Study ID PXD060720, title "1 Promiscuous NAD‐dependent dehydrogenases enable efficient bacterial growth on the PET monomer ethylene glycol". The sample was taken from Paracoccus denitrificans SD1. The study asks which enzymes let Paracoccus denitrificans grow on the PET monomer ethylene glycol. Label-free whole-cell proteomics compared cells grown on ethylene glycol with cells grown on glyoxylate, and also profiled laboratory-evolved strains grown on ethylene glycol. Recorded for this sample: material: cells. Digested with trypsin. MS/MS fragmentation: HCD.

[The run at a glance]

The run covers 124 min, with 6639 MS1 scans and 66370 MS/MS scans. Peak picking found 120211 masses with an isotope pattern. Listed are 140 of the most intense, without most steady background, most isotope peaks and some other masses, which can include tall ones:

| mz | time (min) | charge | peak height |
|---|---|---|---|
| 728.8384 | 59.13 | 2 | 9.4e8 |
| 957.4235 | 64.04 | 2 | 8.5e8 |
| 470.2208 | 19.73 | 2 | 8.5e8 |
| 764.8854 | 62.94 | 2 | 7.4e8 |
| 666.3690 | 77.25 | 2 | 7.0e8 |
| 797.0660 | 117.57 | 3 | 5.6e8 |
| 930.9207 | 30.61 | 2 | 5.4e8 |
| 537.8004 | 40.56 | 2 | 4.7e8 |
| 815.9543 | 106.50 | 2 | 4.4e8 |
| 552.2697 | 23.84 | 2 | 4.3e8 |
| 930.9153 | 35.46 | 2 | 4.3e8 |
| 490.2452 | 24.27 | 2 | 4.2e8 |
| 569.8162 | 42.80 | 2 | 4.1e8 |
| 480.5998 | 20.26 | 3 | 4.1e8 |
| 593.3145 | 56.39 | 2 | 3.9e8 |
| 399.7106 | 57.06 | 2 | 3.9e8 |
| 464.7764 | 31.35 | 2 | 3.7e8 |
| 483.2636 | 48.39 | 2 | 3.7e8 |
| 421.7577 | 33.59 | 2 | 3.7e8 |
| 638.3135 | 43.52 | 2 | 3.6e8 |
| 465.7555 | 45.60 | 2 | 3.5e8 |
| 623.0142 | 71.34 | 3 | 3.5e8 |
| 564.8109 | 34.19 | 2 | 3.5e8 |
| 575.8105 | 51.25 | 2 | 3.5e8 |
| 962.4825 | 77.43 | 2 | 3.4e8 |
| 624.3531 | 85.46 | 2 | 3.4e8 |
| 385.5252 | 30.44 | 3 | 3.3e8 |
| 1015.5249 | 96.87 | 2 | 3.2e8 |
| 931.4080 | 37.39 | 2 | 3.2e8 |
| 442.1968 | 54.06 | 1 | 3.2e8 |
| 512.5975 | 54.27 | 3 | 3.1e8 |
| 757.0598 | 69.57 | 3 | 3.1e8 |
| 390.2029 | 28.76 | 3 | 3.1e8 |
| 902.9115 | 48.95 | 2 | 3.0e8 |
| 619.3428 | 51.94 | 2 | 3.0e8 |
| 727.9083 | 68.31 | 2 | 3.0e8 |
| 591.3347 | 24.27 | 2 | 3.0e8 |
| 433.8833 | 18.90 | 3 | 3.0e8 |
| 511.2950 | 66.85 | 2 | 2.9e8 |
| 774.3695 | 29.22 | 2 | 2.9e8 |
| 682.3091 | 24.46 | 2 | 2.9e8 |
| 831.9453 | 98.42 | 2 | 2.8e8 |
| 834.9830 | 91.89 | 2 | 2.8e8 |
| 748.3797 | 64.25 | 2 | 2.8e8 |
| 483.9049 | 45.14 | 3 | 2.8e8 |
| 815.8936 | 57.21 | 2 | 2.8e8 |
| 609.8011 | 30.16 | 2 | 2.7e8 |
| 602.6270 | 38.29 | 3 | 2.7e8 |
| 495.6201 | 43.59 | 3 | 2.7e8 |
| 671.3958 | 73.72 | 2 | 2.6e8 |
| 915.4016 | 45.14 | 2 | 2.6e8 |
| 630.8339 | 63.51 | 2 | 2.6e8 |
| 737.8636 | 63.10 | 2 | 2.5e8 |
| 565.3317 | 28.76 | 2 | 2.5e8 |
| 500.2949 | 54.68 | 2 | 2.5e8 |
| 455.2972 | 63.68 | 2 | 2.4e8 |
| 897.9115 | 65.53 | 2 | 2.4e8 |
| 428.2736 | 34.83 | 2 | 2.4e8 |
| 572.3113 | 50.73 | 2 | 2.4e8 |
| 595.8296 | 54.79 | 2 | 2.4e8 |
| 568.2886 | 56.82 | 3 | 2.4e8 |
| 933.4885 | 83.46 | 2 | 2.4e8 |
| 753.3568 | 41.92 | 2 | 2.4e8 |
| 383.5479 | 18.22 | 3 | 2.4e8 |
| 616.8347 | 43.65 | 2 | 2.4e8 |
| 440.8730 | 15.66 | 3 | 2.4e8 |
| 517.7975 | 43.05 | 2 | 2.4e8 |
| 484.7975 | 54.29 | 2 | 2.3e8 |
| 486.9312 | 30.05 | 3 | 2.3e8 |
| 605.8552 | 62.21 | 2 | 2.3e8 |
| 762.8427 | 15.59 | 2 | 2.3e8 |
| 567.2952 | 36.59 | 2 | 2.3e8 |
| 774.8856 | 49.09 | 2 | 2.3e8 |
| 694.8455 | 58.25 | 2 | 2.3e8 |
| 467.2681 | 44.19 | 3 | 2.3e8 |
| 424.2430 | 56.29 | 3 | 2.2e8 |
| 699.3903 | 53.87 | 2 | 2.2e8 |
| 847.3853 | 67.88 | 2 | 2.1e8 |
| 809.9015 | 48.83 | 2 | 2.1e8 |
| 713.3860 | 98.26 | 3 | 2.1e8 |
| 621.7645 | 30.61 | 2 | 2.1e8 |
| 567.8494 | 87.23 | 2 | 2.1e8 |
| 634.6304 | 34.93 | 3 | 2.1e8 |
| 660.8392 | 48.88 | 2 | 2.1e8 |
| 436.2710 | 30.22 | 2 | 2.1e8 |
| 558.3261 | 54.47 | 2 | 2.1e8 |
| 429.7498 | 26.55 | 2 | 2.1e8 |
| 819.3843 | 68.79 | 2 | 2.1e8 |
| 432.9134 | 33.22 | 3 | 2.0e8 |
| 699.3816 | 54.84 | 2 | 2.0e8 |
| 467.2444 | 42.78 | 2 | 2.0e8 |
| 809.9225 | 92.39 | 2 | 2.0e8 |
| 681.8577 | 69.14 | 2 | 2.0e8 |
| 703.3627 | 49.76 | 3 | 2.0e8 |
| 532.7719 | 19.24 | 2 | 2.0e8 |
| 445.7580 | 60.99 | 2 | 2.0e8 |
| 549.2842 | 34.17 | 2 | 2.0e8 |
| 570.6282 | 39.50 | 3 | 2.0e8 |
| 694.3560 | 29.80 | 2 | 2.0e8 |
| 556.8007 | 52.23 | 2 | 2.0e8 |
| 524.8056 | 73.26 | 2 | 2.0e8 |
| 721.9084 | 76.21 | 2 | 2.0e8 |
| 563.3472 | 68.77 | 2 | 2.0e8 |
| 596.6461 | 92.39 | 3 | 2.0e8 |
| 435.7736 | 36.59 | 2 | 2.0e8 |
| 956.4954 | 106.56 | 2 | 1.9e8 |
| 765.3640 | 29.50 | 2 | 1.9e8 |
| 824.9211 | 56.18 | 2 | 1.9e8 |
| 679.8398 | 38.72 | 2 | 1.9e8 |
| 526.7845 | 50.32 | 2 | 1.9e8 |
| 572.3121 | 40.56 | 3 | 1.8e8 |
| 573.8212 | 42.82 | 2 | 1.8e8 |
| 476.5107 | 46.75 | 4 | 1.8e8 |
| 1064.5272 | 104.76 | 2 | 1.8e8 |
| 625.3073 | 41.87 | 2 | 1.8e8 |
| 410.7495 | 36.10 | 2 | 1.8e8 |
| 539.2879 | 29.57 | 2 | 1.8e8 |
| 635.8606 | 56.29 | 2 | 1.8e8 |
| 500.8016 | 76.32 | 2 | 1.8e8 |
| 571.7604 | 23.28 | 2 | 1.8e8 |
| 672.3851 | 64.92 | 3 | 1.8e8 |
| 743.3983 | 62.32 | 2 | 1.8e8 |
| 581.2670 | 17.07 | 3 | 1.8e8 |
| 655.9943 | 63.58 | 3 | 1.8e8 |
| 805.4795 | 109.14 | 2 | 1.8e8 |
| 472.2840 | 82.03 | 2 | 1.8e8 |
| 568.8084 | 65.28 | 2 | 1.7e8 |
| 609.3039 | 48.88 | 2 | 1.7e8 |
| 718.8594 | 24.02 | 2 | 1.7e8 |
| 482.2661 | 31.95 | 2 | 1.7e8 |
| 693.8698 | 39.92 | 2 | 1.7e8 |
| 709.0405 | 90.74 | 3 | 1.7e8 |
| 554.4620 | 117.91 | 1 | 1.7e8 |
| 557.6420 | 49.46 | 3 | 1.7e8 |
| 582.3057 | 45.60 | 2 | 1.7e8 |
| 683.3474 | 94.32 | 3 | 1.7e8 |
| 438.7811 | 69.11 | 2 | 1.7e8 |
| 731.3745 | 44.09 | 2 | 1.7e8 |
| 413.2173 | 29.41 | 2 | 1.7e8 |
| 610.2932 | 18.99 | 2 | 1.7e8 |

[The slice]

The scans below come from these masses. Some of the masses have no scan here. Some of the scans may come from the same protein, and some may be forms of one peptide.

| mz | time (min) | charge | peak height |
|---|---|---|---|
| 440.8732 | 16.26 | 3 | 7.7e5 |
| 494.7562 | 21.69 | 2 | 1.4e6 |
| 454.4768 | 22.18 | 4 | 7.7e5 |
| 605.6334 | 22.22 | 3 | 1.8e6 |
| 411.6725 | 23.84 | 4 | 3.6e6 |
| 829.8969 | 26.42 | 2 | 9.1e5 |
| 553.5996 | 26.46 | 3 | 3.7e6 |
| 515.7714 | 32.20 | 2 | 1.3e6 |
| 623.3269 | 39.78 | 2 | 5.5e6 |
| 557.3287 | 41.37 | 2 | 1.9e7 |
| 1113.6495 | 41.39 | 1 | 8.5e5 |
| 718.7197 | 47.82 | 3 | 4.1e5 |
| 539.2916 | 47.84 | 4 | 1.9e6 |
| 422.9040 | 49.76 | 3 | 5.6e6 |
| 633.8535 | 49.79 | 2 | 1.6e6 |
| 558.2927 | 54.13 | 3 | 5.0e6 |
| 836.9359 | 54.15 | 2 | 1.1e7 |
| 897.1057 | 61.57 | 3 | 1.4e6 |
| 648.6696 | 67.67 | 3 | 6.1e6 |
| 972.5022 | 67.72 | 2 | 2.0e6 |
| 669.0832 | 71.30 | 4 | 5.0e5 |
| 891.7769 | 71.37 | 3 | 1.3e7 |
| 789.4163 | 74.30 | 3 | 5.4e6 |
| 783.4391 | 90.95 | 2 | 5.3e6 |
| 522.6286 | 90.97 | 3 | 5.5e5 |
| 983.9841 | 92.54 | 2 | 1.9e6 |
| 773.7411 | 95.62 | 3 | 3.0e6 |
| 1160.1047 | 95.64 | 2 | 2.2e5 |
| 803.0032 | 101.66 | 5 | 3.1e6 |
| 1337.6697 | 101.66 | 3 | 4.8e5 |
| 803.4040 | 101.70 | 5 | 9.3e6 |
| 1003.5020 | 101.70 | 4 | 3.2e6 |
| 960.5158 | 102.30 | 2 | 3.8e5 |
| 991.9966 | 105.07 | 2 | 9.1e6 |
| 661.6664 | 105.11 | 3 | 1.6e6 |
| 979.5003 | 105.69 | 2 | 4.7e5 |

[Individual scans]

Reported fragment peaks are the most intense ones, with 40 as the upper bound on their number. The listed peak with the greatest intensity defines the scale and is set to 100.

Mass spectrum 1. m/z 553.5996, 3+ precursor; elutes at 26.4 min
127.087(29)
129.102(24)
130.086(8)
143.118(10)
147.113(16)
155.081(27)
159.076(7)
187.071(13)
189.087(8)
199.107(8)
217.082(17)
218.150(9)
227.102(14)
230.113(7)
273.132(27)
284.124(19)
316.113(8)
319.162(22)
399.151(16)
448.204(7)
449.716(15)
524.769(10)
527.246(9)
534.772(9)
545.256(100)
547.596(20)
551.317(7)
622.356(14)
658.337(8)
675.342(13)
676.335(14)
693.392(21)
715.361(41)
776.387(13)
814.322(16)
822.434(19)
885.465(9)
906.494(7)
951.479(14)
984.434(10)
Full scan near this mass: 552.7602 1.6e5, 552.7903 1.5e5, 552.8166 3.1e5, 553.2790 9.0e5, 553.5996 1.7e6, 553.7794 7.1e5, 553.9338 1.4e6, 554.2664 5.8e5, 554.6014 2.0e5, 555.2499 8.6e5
Ions assigned:
129.102: y1-H2O
130.086: y1-NH3
147.113: y1
159.076: int EG-CO
187.071: int EG
199.107: int PE-CO
227.102: int PE
230.113: a2
273.132: y5++
319.162: y3
399.151: int PEGD
448.204: y4
527.246: y5-H2O
545.256: y5
547.596: precursor-H2O+++
658.337: y6
715.361: y7
814.322: b8-NH3
885.465: y9
984.434: b10-NH3
Possible identities:
1) QEGSKDEGLGLPEGDK - very likely
Likely interfering peptide: GPEEAAAYVAK, 2+, precursor 553.28. Ions: b2 155.081, y2 218.150, b3 284.124, y5 551.317, y6 622.356, y7 693.392, y8 822.434, y9 951.479

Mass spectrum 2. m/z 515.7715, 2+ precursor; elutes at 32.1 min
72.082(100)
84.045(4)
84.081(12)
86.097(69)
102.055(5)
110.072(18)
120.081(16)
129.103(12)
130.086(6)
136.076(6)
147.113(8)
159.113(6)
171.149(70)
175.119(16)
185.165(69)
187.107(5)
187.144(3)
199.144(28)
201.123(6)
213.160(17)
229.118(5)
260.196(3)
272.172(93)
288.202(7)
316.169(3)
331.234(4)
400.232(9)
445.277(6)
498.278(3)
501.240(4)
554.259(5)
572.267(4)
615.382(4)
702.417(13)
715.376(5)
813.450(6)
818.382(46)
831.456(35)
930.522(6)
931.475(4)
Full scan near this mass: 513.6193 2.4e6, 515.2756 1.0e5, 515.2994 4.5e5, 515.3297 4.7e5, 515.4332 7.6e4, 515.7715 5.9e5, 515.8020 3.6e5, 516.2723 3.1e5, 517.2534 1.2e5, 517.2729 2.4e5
Ions assigned:
72.082: Imm-V
86.097: Imm-L/I
175.119: y1
185.165: a2
213.160: b2
272.172: y2
316.169: b3
501.240: y4
715.376: y6
818.382: y7
931.475: y8
Possible identities:
1) VICTLNDPR - very likely
Likely interfering peptide: VVESGINALK, 2+, precursor 515.30. Ions: y1 147.113, b2 199.144, y2 260.196, y3 331.234, y4 445.277, y6 615.382, y7 702.417, y8 831.456, y9 930.522

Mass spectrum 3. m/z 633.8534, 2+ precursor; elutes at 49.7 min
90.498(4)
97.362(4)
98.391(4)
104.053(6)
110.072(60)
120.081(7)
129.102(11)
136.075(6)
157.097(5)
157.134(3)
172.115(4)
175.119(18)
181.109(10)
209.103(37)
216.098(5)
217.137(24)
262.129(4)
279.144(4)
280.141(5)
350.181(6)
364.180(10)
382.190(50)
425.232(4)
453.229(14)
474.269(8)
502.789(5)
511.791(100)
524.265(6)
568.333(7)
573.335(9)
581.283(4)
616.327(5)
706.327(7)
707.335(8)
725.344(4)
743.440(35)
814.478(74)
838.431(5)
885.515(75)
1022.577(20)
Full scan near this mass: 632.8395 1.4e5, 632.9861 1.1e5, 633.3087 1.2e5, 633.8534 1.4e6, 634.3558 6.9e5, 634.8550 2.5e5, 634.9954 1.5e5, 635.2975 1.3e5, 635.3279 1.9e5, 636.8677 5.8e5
Ions assigned:
104.053: Imm-M
110.072: Imm-H
129.102: int VG-CO
157.097: int VG
175.119: y1
181.109: int HA-CO
209.103: int HA
217.137: a2
280.141: int HAA
364.180: b3-H2O
382.190: b3
425.232: a4
453.229: b4
474.269: y4
502.789: y10-H2O++
511.791: y10++
524.265: b5
568.333: y11++
573.335: y5
581.283: b6
743.440: y7
814.478: y8
885.515: y9
1022.577: y10
Possible identities:
1) MIHAAGLVGLER - near certain

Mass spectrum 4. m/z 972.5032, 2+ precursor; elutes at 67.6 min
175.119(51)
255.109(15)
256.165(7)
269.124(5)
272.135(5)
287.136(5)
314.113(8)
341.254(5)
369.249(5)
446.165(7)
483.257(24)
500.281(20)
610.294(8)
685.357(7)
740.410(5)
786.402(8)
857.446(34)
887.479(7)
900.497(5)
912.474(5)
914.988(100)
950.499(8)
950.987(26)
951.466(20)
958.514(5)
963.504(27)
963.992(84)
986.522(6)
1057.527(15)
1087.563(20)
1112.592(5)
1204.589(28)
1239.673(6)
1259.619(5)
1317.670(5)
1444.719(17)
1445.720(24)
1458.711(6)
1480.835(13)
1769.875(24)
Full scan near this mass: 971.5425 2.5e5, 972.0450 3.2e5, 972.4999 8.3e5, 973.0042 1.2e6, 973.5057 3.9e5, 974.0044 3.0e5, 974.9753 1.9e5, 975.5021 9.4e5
Ions assigned:
175.119: y1
255.109: b2-NH3
272.135: b2
287.136: y2-NH3
483.257: y4-NH3
500.281: y4
610.294: b5-NH3
685.357: y6
740.410: b6
786.402: y7
857.446: y8
887.479: b7
914.988: y16++
958.514: b8
963.504: precursor-H2O++
963.992: precursor-NH3++
1057.527: y10
1087.563: b9
1204.589: y11
1259.619: b11
1317.670: y12
1444.719: b13
1445.720: y13
1769.875: b16
Possible identities:
1) DRLNQIFAEATGQPVER - near certain

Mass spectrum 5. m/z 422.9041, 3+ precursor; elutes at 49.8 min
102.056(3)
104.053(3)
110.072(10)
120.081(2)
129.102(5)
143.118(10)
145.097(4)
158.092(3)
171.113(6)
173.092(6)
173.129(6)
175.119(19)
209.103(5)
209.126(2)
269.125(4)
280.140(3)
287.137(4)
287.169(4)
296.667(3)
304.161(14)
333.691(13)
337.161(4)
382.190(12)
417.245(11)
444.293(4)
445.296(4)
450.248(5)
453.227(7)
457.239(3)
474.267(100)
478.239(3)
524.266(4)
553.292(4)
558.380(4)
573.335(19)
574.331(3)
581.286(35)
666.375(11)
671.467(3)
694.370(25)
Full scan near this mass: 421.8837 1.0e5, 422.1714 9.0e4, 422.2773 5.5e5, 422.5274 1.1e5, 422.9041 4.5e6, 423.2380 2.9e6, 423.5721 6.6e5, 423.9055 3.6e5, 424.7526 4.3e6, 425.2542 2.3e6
Same neutral mass as scan 3, at another charge and at about the same time. The peaks in common include that scan's b3, b4, b5, b6, y1, y4 and y5.
Ions assigned:
102.056: Imm-E
104.053: Imm-M
110.072: Imm-H
143.118: int GL-CO
158.092: y1-NH3
171.113: int GL
175.119: y1
209.103: int HA
209.126: y3++
280.140: int HAA
287.137: y2-NH3
287.169: y5++
304.161: y2
337.161: int HAAG
382.190: b3
417.245: y3
453.227: b4
457.239: y4-NH3
474.267: y4
524.266: b5
553.292: a6
573.335: y5
581.286: b6
666.375: a7
694.370: b7
Possible identities:
1) MIHAAGLVGLER - near certain

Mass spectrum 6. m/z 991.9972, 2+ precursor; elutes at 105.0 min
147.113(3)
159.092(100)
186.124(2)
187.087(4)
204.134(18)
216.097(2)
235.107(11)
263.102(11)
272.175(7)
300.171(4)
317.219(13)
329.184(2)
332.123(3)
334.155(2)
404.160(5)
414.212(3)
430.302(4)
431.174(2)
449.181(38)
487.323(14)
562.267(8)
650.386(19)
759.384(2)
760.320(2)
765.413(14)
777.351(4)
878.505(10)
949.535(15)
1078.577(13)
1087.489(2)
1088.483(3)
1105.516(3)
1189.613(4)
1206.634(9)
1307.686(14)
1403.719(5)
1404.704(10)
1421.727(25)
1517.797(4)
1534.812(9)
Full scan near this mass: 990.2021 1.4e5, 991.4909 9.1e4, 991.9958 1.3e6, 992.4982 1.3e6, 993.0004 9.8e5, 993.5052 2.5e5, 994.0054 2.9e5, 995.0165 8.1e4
Ions assigned:
147.113: y1
159.092: Imm-W
186.124: y2-H2O
204.134: y2
216.097: int NT
235.107: a2
263.102: b2
272.175: int WL-CO
300.171: int WL
317.219: y3
329.184: int LNT
334.155: int FW
414.212: int WLN
430.302: y4
431.174: b3-H2O
449.181: b3
487.323: y5
562.267: b4
650.386: y6
765.413: y7
777.351: b6
878.505: y8
949.535: y9
1078.577: y10
1087.489: b9-H2O
1189.613: y11-NH3
1206.634: y11
1307.686: y12
1403.719: y13-H2O
1404.704: y13-NH3
1421.727: y13
1517.797: y14-NH3
1534.812: y14
Possible identities:
1) DFWLNTQEALDYGLLGK - near certain

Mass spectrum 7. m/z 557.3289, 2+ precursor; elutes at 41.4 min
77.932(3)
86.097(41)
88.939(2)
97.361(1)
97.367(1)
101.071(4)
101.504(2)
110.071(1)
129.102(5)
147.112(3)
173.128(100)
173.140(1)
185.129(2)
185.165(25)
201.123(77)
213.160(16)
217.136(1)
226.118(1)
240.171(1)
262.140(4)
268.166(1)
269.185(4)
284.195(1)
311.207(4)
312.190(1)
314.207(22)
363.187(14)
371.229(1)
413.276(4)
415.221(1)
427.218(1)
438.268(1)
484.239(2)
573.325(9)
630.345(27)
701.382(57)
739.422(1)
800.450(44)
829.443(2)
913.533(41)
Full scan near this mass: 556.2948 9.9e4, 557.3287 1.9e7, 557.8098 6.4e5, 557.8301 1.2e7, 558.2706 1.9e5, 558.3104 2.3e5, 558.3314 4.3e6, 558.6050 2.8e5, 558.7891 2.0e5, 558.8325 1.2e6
Ions assigned:
86.097: Imm-L/I
129.102: y1-H2O
147.112: y1
173.128: a2
185.165: int VI-CO
201.123: b2
213.160: int VI
226.118: int AGP
262.140: y2
268.166: int GPI
284.195: int IVA
312.190: int PIT
314.207: b3
363.187: y3
413.276: b4
427.218: int PITD
573.325: y5
630.345: y6
701.382: y7
800.450: y8
913.533: y9
Possible identities:
1) TVIVAGPITDK - near certain

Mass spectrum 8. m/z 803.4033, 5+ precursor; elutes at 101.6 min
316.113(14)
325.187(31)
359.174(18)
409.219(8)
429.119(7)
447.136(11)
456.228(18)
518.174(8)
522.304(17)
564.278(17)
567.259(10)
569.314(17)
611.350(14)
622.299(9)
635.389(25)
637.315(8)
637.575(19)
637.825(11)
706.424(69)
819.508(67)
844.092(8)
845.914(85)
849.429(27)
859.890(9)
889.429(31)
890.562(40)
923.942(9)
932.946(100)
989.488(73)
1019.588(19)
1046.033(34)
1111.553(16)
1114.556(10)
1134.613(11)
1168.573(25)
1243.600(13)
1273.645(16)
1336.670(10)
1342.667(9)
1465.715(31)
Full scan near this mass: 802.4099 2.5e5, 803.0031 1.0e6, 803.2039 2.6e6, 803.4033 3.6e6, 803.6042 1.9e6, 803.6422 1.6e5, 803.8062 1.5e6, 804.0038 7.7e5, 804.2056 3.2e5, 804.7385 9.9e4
Ions assigned:
316.113: int AED
325.187: int PIN
359.174: int INM
409.219: b4
447.136: int EDSD
456.228: int PINM
522.304: b5
564.278: y16+++
569.314: int PINML
611.350: y5
622.299: y11++
635.389: b6
706.424: b7
819.508: b8
845.914: y16++
849.429: y24+++
889.429: y17++
923.942: y18-H2O++
932.946: y18++
989.488: y19++
1019.588: b10
1046.033: y20++
1111.553: y21++
1114.556: y10
1134.613: b11
1168.573: y22++
1243.600: y11
1273.645: y24++
1336.670: b13
1342.667: y12
1465.715: b14
Possible identities:
1) TVAHLLALAEDSDEPINMLISSPGGHVESGDMIHDVIK via the M+2 peak - near certain

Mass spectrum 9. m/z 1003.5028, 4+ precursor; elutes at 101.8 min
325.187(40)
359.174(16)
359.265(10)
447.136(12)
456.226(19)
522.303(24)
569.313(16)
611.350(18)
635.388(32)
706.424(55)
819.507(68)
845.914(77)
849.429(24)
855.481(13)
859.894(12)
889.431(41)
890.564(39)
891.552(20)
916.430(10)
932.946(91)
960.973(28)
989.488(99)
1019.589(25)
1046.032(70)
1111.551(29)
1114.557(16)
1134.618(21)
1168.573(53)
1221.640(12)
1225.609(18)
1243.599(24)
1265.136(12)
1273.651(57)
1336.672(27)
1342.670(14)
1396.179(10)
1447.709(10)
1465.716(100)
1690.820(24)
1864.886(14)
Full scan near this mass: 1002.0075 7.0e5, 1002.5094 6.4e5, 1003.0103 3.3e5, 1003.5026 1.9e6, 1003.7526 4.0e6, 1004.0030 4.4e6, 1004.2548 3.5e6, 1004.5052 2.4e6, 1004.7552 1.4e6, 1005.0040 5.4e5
Ions assigned:
325.187: int PIN
359.174: int INM
359.265: y3
447.136: int EDSD
456.226: int PINM
522.303: b5
569.313: int PINML
611.350: y5
635.388: b6
706.424: b7
819.507: b8
845.914: y16++
849.429: y24+++
855.481: y7
889.431: y17++
932.946: y18++
960.973: b18++
989.488: y19++
1019.589: b10
1046.032: y20++
1111.551: y21++
1114.557: y10
1134.618: b11
1168.573: y22++
1221.640: b12
1243.599: y11
1265.136: y24-NH3++
1273.651: y24++
1336.672: b13
1342.670: y12
1447.709: b14-H2O
1465.716: b14
1690.820: y16
1864.886: y18
Possible identities:
1) TVAHLLALAEDSDEPINMLISSPGGHVESGDMIHDVIK - near certain

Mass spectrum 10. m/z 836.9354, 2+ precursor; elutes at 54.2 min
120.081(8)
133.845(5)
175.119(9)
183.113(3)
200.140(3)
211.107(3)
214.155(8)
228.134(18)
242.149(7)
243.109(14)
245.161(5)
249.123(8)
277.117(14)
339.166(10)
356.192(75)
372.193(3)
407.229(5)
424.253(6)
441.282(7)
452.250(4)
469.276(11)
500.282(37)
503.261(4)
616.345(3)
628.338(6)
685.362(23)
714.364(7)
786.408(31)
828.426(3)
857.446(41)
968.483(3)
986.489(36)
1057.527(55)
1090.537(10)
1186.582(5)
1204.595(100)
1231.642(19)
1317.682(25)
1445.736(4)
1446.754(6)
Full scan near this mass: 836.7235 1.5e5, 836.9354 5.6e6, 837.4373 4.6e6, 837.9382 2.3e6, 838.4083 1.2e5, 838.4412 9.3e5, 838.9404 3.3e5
Compared with scan 4, the neutral mass is about 271.14 Da lighter. Shared peaks include scan 4's y4, y6, y7, y8, y10, y11, y12 and y13. Moved by the same mass: scan 4's b6 to 469.276 (b4 here), b7 to 616.345 (b5 here).
Ions assigned:
120.081: Imm-F
175.119: y1
200.140: a2
211.107: b2-NH3
214.155: int QI-CO
228.134: b2
242.149: int QI
243.109: int NQ
339.166: b3-NH3
356.192: b3
441.282: a4
452.250: b4-NH3
469.276: b4
500.282: y4
503.261: int NQIF
616.345: b5
628.338: y5
685.362: y6
714.364: y13-H2O++
786.408: y7
828.426: precursor-NH3++
857.446: y8
968.483: y9-H2O
986.489: y9
1057.527: y10
1186.582: y11-H2O
1204.595: y11
1317.682: y12
1445.736: y13
Possible identities:
1) LNQIFAEATGQPVER - near certain

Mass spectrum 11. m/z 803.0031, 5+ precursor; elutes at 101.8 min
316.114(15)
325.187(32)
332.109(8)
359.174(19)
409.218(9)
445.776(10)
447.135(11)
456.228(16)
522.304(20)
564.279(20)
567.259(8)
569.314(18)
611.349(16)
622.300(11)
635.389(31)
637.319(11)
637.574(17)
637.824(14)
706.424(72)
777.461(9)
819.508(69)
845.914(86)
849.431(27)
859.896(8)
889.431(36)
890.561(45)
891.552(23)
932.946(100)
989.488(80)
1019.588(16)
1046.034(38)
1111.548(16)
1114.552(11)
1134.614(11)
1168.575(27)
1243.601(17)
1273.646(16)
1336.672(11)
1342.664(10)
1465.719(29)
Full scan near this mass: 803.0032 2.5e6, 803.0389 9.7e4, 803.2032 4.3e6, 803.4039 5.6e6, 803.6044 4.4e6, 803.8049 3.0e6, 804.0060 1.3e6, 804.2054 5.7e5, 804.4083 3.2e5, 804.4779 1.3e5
The same neutral mass as scan 9, in a different charge state and at about the same time. Shared peaks include that scan's y17++, y18++, y19++, y20++, y21++, y22++, y24++ and y24+++.
Ions assigned:
316.114: int AED
325.187: int PIN
332.109: int EDS
359.174: int INM
409.218: b4
445.776: b9++
447.135: int EDSD
456.228: int PINM
522.304: b5
564.279: y16+++
569.314: int PINML
611.349: y5
622.300: y11++
635.389: b6
706.424: b7
819.508: b8
845.914: y16++
849.431: y24+++
889.431: y17++
932.946: y18++
989.488: y19++
1019.588: b10
1046.034: y20++
1111.548: y21++
1114.552: y10
1134.614: b11
1168.575: y22++
1243.601: y11
1273.646: y24++
1336.672: b13
1342.664: y12
1465.719: b14
Possible identities:
1) TVAHLLALAEDSDEPINMLISSPGGHVESGDMIHDVIK - near certain

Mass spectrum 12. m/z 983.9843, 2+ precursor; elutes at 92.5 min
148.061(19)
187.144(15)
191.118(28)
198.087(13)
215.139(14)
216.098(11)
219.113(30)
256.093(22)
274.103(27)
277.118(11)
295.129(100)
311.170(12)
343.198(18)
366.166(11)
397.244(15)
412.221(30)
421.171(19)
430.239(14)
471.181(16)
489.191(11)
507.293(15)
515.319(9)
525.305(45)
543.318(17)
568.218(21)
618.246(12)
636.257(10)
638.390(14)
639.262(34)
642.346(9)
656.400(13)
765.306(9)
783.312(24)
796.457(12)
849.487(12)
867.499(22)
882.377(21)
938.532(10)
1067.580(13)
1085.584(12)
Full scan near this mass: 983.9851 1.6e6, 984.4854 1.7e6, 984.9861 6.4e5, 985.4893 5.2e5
Ions assigned: no assignments
Possible identities: none found

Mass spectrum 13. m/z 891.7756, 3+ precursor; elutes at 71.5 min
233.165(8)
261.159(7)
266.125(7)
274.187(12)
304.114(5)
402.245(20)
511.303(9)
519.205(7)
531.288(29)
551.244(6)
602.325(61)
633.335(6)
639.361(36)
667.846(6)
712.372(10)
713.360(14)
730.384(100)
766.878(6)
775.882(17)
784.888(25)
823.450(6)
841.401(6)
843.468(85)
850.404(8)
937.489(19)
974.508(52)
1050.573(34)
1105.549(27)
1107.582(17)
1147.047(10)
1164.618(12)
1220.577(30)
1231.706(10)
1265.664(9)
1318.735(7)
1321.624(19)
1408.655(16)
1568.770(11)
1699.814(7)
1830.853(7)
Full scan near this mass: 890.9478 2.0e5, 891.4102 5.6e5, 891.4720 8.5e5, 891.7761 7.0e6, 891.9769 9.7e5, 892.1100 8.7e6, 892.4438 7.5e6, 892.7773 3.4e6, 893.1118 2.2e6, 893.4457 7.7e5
Ions assigned:
233.165: a2
261.159: b2
266.125: int HQ
274.187: y2
304.114: int STD
402.245: y3
511.303: b4
531.288: y4
602.325: y5
633.335: b13++
639.361: b5
667.846: b14-H2O++
712.372: y6-H2O
713.360: y6-NH3
730.384: y6
775.882: b16-H2O++
784.888: b16++
823.450: b7
841.401: b17-H2O++
843.468: y7
850.404: b17++
937.489: b9
974.508: y8
1050.573: b10
1105.549: y9
1164.618: b12
1220.577: y10
1265.664: b13
1321.624: y11
1408.655: y12
1568.770: b16
1699.814: b17
1830.853: b18
Possible identities:
1) FLIHQPSGGIGGTSTDMMIQAEQVR - near certain

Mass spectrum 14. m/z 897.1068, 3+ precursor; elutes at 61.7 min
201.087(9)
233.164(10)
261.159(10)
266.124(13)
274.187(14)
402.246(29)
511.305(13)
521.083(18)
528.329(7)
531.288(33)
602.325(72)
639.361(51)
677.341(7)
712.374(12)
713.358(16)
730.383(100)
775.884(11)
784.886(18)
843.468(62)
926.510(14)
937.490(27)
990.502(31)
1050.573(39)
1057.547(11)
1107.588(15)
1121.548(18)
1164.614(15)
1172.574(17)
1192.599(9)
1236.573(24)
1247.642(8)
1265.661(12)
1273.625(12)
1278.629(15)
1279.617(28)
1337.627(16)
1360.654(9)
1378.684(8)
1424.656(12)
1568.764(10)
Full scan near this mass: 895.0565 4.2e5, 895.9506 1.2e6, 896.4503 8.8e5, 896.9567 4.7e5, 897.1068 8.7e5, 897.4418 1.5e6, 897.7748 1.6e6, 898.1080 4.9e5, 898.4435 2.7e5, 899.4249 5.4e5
Compared with scan 13, this peptide measures about 15.99 Da heavier. Shared peaks include scan 13's b16, b16++, y2, y3, y4, y5, y6 and y7. Shifted by that mass: scan 13's y8 to 990.502, y9 to 1121.548, y10 to 1236.573, y11 to 1337.627, y12 to 1424.656.
Ions assigned:
201.087: int AE
233.164: a2
261.159: b2
266.124: int HQ
274.187: y2
402.246: y3
511.305: b4
531.288: y4
602.325: y5
639.361: b5
712.374: y6-H2O
713.358: y6-NH3
730.383: y6
775.884: b16-H2O++
784.886: b16++
843.468: y7
926.510: y8-CH4SO
937.490: b9
990.502: y8
1050.573: b10
1057.547: y9-CH4SO
1107.588: b11
1121.548: y9
1164.614: b12
1172.574: y10-CH4SO
1236.573: y10
1247.642: b13-H2O
1265.661: b13
1273.625: y11-CH4SO
1337.627: y11
1360.654: y12-CH4SO
1424.656: y12
1568.764: b16
Possible identities:
1) FLIHQPSGGIGGTSTDMM[+15.9949]IQAEQVR - very likely

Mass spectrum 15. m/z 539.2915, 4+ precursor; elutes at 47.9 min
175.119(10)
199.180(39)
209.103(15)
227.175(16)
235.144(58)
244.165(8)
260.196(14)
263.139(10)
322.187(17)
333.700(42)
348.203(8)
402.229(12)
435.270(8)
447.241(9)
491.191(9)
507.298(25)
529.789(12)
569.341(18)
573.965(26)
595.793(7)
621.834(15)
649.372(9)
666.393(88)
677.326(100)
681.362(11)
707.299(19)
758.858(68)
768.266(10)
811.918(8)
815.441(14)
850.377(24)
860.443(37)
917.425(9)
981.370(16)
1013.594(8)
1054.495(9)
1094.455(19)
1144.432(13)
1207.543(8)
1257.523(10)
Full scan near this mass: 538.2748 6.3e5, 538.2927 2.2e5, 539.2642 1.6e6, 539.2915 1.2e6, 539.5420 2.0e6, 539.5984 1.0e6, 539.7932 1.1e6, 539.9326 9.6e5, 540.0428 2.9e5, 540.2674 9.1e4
Ions assigned:
175.119: y1
199.180: a2
209.103: int AH
227.175: b2
322.187: int LAH
333.700: y6++
348.203: int PLH
402.229: y7++
435.270: b4
447.241: y13+++
507.298: y9++
569.341: y5
573.965: y17+++
621.834: y12++
649.372: y6-NH3
666.393: y6
811.918: y16++
815.441: b8
860.443: y17++
1013.594: y9
Possible identities:
1) ILAHPPEGPGGDPLHPPVTPR - near certain

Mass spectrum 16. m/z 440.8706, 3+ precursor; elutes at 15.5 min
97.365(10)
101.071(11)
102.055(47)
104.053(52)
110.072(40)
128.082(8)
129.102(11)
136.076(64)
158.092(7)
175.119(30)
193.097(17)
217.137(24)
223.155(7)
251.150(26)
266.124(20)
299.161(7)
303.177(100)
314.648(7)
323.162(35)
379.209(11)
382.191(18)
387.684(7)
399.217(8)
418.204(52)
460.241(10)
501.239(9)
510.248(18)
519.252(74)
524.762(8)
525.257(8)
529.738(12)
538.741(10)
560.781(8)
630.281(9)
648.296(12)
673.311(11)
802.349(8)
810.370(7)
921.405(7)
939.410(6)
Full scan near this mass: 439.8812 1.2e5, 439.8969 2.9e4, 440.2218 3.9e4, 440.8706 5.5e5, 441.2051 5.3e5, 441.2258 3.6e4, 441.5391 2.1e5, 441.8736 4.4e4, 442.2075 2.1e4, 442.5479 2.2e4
Ions assigned:
101.071: Imm-Q
102.055: Imm-E
104.053: Imm-M
110.072: Imm-H
136.076: Imm-Y
158.092: y1-NH3
175.119: y1
217.137: a2
223.155: int LH-CO
251.150: int LH
266.124: int HQ
303.177: y3
379.209: int LHQ
382.191: b3
418.204: y4
501.239: y5-H2O
510.248: b4
519.252: y5
529.738: y9-H2O++
538.741: y9++
630.281: y6-H2O
648.296: y6
673.311: b5
802.349: b6
921.405: y8-H2O
939.410: y8
Possible identities:
1) MLHQYETDGAR - near certain

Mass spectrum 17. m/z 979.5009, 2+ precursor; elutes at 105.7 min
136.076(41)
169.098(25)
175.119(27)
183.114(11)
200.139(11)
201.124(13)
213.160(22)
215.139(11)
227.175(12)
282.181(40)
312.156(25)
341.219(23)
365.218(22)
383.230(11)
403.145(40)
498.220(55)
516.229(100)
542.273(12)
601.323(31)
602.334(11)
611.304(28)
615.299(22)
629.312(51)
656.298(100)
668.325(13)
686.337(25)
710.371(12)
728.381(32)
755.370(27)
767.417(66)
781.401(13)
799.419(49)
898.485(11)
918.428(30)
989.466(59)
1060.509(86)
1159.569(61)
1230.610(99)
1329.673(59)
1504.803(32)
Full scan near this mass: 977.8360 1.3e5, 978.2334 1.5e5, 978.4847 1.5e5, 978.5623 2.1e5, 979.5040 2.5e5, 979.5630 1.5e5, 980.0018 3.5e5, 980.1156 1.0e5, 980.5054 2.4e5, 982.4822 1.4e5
Ions assigned:
136.076: Imm-Y
183.114: b2-H2O
201.124: b2
213.160: int IV
312.156: b3-H2O
341.219: int VAVA
403.145: int SEAD
498.220: b5-H2O
516.229: b5
611.304: b6-H2O
629.312: b6
656.298: y7
710.371: b7-H2O
728.381: b7
755.370: y8
781.401: b8-H2O
799.419: b8
898.485: b9
918.428: y9
989.466: y10
1060.509: y11
1159.569: y12
1230.610: y13
1329.673: y14
Possible identities:
1) LSEADIVAVAAYVHSLGGGE - near certain

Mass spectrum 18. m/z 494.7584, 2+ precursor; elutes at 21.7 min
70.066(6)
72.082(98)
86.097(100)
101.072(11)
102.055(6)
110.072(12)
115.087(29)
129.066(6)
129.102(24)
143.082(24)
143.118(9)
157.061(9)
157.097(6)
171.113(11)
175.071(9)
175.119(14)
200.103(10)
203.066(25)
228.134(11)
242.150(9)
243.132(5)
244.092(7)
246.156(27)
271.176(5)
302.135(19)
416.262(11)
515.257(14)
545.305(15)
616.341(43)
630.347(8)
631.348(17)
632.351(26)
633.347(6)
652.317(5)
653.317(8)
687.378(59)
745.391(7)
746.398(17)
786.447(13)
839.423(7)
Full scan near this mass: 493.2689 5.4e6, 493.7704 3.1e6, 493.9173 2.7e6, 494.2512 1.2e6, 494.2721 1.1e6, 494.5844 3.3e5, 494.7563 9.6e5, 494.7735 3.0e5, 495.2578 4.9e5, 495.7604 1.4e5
Ions assigned:
72.082: Imm-V
86.097: Imm-L/I
101.072: Imm-Q
102.055: Imm-E
115.087: int AA-CO
143.082: int AA
143.118: int VA-CO
171.113: int VA
175.071: a2
175.119: y1
203.066: b2
242.150: int IQ
243.132: int EI
302.135: b3
416.262: y3
545.305: y4
616.341: y5
687.378: y6
786.447: y7
Possible identities:
1) SDVAAEIQR - near certain

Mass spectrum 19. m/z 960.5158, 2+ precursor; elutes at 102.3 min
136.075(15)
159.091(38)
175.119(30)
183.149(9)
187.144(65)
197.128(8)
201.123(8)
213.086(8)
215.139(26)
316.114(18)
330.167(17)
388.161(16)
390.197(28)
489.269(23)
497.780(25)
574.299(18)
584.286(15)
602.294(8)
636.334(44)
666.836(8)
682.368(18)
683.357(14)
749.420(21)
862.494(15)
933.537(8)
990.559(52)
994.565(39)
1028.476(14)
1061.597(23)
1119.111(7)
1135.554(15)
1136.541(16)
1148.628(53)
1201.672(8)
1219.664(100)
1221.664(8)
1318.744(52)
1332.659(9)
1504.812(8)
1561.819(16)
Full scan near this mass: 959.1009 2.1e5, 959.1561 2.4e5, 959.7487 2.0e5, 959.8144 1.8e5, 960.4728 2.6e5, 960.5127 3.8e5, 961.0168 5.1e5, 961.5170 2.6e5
Ions assigned:
159.091: Imm-W
187.144: a2
197.128: b2-H2O
215.139: b2
388.161: int GSGW
390.197: y4
489.269: y5
574.299: a6
584.286: b6-H2O
602.294: b6
636.334: y6
749.420: y7
862.494: y8
933.537: y9
990.559: y10
1061.597: y11
1148.628: y12
1219.664: y13
1318.744: y14
1504.812: y15
Possible identities:
1) TIGSGWVASAGALIFVGADK - near certain

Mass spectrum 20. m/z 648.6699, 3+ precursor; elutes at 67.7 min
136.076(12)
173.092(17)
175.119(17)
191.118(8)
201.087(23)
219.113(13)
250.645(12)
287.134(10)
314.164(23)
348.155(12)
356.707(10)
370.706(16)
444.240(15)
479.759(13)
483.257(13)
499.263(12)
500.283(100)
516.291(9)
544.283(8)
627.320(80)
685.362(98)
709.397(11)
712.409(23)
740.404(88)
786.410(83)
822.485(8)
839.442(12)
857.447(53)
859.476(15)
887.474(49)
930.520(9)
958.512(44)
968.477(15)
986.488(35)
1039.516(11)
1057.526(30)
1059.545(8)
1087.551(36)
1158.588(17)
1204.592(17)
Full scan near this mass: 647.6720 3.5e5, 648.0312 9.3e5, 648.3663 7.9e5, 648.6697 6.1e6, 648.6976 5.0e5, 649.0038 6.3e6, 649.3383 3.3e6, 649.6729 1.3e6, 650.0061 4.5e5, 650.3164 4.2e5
The same neutral mass as scan 4, at another charge and at about the same time. Recurring here: that scan's b9, y1, y4, y6, y7, y8, y10 and y11.
Ions assigned:
173.092: int AT
175.119: y1
191.118: int FA-CO
201.087: int AE
219.113: int FA
250.645: y4++
287.134: y2-NH3
314.164: b5++
348.155: int FAE
370.706: b6++
444.240: b7++
479.759: b8++
483.257: y4-NH3
499.263: b4
500.283: y4
544.283: b9++
627.320: b5
685.362: y6
712.409: a6
740.404: b6
786.410: y7
839.442: y8-H2O
857.447: y8
859.476: a7
887.474: b7
930.520: a8
958.512: b8
968.477: y9-H2O
986.488: y9
1039.516: y10-H2O
1057.526: y10
1087.551: b9
1158.588: b10
1204.592: y11
Possible identities:
1) DRLNQIFAEATGQPVER - near certain

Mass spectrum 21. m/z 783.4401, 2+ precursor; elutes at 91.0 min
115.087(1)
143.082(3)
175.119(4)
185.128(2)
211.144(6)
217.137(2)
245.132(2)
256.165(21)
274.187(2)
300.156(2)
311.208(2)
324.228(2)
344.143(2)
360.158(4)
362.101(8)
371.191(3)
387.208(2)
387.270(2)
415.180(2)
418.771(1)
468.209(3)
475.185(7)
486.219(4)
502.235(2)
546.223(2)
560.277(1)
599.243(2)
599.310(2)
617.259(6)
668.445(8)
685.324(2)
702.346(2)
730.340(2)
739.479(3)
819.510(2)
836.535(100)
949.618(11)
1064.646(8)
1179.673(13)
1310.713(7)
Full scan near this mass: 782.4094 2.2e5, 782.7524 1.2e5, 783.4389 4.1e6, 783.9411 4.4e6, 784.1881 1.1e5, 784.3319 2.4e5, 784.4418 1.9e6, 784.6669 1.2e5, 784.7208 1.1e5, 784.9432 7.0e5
Ions assigned:
115.087: a2
143.082: b2
175.119: y1
185.128: int AL
211.144: int LP
217.137: int LM-CO
245.132: int LM
256.165: b3
274.187: y2
344.143: int DDL
360.158: int LMD
362.101: int MDD
387.208: b4
387.270: y3
418.771: y8++
475.185: int LMDD
502.235: b5
599.243: b6-H2O
617.259: b6
668.445: y6
702.346: a7
730.340: b7
739.479: y7
819.510: y8-NH3
836.535: y8
949.618: y9
1064.646: y10
1179.673: y11
1310.713: y12
Possible identities:
1) AALMDDLPAPALIVR - near certain

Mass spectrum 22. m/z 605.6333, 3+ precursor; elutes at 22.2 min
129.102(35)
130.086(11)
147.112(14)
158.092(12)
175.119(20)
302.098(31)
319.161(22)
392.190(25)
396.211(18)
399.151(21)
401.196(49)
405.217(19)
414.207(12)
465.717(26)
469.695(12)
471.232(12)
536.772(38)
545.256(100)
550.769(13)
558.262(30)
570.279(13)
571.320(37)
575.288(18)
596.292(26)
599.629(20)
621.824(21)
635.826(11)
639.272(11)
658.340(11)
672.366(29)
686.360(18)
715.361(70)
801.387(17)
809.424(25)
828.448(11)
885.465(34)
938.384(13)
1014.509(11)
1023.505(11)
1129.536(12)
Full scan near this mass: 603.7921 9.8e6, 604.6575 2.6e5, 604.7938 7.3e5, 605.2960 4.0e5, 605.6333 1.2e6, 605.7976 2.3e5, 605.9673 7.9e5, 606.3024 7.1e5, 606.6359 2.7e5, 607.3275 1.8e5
Relative to scan 1, the neutral mass is about 156.10 Da heavier. The peaks in common include that scan's y1, y3, y5, y6, y7 and y9.
Ions assigned:
129.102: y1-H2O
130.086: y1-NH3
147.112: y1
319.161: y3
392.190: b7-H2O++
399.151: int PEGD
401.196: b7++
414.207: b3
465.717: b8++
471.232: b4
545.256: y5
550.769: b10++
558.262: b5
570.279: b11-H2O++
599.629: precursor-H2O+++
635.826: b12++
658.340: y6
686.360: b6
715.361: y7
801.387: b7
828.448: y8
885.465: y9
1014.509: y10
1129.536: y11
Possible identities:
1) RQEGSKDEGLGLPEGDK - near certain
Likely interfering peptide: DGEVHTPLADR, 2+, precursor 605.30. Ions: y1 175.119, b3 302.098, y5 571.320, b6 639.272, y6 672.366, y7 809.424

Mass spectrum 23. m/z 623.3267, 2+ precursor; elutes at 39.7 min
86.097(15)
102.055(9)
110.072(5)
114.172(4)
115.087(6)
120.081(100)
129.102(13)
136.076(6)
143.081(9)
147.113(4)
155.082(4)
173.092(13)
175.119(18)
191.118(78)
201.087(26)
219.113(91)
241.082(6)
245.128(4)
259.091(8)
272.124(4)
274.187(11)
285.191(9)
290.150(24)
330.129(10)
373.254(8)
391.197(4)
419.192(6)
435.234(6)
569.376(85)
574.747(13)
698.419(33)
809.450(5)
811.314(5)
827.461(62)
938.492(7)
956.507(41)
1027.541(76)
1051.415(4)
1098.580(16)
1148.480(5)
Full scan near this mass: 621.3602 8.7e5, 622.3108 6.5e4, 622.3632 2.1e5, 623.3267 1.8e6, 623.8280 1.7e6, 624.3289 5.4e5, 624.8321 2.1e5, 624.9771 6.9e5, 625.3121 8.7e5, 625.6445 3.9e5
Ions assigned:
102.055: Imm-E
115.087: int AA-CO
120.081: Imm-F
143.081: int AA
173.092: int AE-CO
175.119: y1
191.118: a2
201.087: int AE
219.113: b2
241.082: int EE-H2O
259.091: int EE
272.124: int AAE
274.187: y2
285.191: y5++
290.150: b3
330.129: int AEE
373.254: y3
391.197: a4
419.192: b4
569.376: y5
698.419: y6
809.450: y7-H2O
827.461: y7
938.492: y8-H2O
956.507: y8
1027.541: y9
1098.580: y10
Possible identities:
1) FAAEEEPVVVR - near certain

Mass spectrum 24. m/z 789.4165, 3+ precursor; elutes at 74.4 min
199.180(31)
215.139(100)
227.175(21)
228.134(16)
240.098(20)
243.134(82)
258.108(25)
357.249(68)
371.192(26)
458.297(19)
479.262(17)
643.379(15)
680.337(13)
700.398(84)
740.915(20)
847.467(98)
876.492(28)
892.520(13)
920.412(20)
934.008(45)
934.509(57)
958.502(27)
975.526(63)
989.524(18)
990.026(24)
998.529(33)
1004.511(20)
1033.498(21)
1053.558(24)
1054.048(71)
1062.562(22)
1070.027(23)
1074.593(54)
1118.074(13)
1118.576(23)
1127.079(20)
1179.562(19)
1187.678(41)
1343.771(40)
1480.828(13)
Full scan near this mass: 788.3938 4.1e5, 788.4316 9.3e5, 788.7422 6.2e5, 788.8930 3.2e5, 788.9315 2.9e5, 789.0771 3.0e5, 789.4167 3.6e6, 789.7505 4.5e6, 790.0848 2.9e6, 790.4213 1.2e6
Ions assigned: no assignments
Possible identities: unidentified

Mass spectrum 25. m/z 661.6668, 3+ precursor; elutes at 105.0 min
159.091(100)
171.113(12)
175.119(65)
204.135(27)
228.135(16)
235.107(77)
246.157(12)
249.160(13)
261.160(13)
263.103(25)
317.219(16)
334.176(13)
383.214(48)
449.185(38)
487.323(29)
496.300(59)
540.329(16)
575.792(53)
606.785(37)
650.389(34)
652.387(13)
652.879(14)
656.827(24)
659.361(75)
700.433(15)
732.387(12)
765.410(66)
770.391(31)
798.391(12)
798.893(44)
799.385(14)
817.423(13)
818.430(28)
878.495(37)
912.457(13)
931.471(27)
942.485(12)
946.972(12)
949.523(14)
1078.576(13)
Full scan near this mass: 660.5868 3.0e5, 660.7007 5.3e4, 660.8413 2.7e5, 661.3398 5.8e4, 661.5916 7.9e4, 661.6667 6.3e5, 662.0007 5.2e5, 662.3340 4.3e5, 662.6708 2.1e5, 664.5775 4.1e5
Same neutral mass as scan 6, at another charge and at about the same time. The peaks in common include scan 6's y2, y3, y5, y6, y7, y8, y9 and y10.
Ions assigned:
159.091: Imm-W
171.113: int GL
204.135: y2
228.135: int LN
235.107: a2
263.103: b2
317.219: y3
334.176: int YGL
383.214: y7++
449.185: b3
487.323: y5
650.389: y6
765.410: y7
878.495: y8
949.523: y9
1078.576: y10
Possible identities:
1) DFWLNTQEALDYGLLGK - near certain

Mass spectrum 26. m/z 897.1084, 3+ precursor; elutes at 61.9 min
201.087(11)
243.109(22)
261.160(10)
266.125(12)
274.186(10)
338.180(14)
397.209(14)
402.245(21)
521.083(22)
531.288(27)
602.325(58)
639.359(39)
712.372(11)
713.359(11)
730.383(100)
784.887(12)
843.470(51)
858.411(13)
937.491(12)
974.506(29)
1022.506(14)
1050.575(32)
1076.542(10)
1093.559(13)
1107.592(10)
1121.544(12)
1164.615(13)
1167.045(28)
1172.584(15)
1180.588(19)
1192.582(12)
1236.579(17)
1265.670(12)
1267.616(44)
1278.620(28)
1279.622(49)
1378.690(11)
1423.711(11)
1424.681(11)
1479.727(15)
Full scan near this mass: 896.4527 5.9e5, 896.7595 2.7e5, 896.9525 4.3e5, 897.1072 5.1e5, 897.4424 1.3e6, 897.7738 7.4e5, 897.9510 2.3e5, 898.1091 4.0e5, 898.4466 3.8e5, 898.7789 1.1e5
The same precursor as scan 14 and at about the same time. A modification may sit on another residue here, which would move the fragments between the two sites. Recurring here: that scan's y2, y3, y4, y5, y6, y7, y9 and y10.
Ions assigned:
201.087: int AE
261.160: b2
266.125: int HQ
274.186: y2
402.245: y3
531.288: y4
602.325: y5
639.359: b5
712.372: y6-H2O
713.359: y6-NH3
730.383: y6
784.887: b16++
843.470: y7
858.411: b17++
937.491: b9
974.506: y8
1050.575: b10
1107.592: b11
1121.544: y9
1164.615: b12
1236.579: y10
1265.670: b13
Possible identities:
1) FLIHQPSGGIGGTSTDM[+15.9949]MIQAEQVR - near certain

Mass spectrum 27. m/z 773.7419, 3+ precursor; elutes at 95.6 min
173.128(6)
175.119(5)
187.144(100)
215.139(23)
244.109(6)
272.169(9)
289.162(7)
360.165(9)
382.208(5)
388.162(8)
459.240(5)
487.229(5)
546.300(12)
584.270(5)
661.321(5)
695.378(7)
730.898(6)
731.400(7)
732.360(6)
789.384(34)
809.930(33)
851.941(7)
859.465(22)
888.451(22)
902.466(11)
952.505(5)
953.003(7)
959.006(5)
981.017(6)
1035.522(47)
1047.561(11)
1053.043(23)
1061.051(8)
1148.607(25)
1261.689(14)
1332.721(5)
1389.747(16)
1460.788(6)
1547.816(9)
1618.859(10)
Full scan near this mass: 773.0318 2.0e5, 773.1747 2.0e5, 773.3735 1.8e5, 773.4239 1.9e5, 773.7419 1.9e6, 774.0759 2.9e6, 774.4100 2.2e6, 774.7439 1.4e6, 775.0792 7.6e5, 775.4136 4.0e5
Relative to scan 19, this peptide measures about 399.19 Da heavier. Recurring here: scan 19's b2. Moved by the same mass: that scan's y4 to 789.384 (y7 here), y5 to 888.451 (y8 here), y6 to 1035.522 (y9 here), y7 to 1148.607 (y10 here), y8 to 1261.689 (y11 here).
Ions assigned:
175.119: y1
187.144: a2
215.139: b2
244.109: int GW
289.162: y2
388.162: int GSGW
546.300: y4
661.321: y5
695.378: y13++
730.898: y14++
731.400: y14++ iso1
732.360: y6
789.384: y7
809.930: y16++
859.465: y17++
888.451: y8
952.505: y18++
953.003: y18++ iso1
981.017: y19++
1035.522: y9
1053.043: y21++
1148.607: y10
1261.689: y11
1332.721: y12
1389.747: y13
1460.788: y14
1547.816: y15
1618.859: y16
Possible identities:
1) TIGSGWVASAGALIFVGADKENR - near certain

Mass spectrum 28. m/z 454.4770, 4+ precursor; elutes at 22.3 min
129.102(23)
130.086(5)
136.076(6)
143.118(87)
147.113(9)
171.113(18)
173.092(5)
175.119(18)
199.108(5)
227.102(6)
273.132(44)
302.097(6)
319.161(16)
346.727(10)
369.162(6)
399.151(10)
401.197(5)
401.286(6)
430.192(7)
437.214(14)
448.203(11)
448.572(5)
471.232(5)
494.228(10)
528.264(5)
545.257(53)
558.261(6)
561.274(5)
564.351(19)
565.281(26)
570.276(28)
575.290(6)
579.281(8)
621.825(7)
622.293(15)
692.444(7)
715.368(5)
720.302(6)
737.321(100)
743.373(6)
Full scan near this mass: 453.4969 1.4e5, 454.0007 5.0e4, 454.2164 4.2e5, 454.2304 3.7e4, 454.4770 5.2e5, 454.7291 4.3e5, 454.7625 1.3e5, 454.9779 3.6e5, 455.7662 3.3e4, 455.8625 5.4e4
The same neutral mass as scan 22, at another charge and at about the same time. Shared peaks include scan 22's b4, b5, b7++, y1, y3, y5 and y7.
Ions assigned:
129.102: y1-H2O
130.086: y1-NH3
147.113: y1
273.132: y5++
302.097: int DEG
319.161: y3
399.151: int PEGD
401.197: b7++
430.192: y4-H2O
448.203: y4
471.232: b4
494.228: b9++
545.257: y5
558.261: b5
570.276: b11-H2O++
579.281: b11++
715.368: y7
Possible identities:
1) RQEGSKDEGLGLPEGDK - near certain

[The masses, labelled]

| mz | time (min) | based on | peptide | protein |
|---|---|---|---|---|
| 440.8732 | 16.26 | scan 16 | MLHQYETDGAR | Precorrin-8X methylmutase (A1B527) |
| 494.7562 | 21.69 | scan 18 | SDVAAEIQR | ccoP |
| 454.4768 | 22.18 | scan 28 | RQEGSKDEGLGLPEGDK | clpP |
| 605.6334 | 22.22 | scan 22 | RQEGSKDEGLGLPEGDK | clpP |
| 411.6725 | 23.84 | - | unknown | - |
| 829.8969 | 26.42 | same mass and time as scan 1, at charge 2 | QEGSKDEGLGLPEGDK | clpP |
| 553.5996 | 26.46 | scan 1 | QEGSKDEGLGLPEGDK | clpP |
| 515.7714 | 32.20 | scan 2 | VICTLNDPR | Precorrin-8X methylmutase (A1B527) |
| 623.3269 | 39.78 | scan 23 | FAAEEEPVVVR | Precorrin-8X methylmutase (A1B527) |
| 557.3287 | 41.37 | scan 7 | TVIVAGPITDK | clpP |
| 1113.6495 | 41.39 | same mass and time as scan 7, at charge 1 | TVIVAGPITDK | clpP |
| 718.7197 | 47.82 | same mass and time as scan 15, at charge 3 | ILAHPPEGPGGDPLHPPVTPR | ccoP |
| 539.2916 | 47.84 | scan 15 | ILAHPPEGPGGDPLHPPVTPR | ccoP |
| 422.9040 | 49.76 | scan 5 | MIHAAGLVGLER | Precorrin-8X methylmutase (A1B527) |
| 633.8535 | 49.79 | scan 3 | MIHAAGLVGLER | Precorrin-8X methylmutase (A1B527) |
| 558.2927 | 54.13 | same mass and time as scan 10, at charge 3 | LNQIFAEATGQPVER | clpP |
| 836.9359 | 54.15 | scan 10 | LNQIFAEATGQPVER | clpP |
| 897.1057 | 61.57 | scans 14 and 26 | FLIHQPSGGIGGTSTDM[+15.9949]MIQAEQVR | clpP |
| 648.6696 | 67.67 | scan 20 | DRLNQIFAEATGQPVER | clpP |
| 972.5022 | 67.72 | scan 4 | DRLNQIFAEATGQPVER | clpP |
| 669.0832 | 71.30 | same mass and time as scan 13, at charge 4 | FLIHQPSGGIGGTSTDMMIQAEQVR | clpP |
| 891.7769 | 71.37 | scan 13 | FLIHQPSGGIGGTSTDMMIQAEQVR | clpP |
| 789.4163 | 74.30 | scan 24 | unknown | - |
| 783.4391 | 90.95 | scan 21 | AALMDDLPAPALIVR | Precorrin-8X methylmutase (A1B527) |
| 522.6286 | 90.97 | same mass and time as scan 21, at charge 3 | AALMDDLPAPALIVR | Precorrin-8X methylmutase (A1B527) |
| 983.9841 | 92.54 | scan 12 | unknown | - |
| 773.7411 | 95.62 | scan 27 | TIGSGWVASAGALIFVGADKENR | clpP |
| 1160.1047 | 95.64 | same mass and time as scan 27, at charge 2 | TIGSGWVASAGALIFVGADKENR | clpP |
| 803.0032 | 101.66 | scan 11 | TVAHLLALAEDSDEPINMLISSPGGHVESGDMIHDVIK | clpP |
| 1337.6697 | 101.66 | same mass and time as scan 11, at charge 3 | TVAHLLALAEDSDEPINMLISSPGGHVESGDMIHDVIK | clpP |
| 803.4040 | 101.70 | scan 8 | TVAHLLALAEDSDEPINMLISSPGGHVESGDMIHDVIK via the M+2 peak | clpP |
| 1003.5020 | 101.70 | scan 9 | TVAHLLALAEDSDEPINMLISSPGGHVESGDMIHDVIK | clpP |
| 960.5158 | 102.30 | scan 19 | TIGSGWVASAGALIFVGADK | clpP |
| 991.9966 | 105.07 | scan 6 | DFWLNTQEALDYGLLGK | clpP |
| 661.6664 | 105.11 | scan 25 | DFWLNTQEALDYGLLGK | clpP |
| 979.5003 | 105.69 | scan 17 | LSEADIVAVAAYVHSLGGGE | ccoP |

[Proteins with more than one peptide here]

- Scans 1, 4, 6, 7, 8, 9, 10, 11, 13, 14, 19, 20, 22, 25, 26, 27 and 28: 10 peptides of ATP-dependent Clp protease proteolytic subunit (clpP, A1AXZ0). These scans cover residues 18-34, 44-54, 59-96, 104-126, 134-158, 162-178 and 186-202 of its 211 residues.
- Scans 2, 3, 5, 16, 21 and 23: 5 peptides of Precorrin-8X methylmutase (Pden_2534, A1B527). These scans cover residues 1-11, 29-51, 95-103 and 174-188 of its 209 residues.
- Scans 15, 17 and 18: 3 peptides of Cbb3-type cytochrome c oxidase subunit CcoP (ccoP, A1B348). These scans cover residues 33-53, 131-139 and 330-349 of its 349 residues.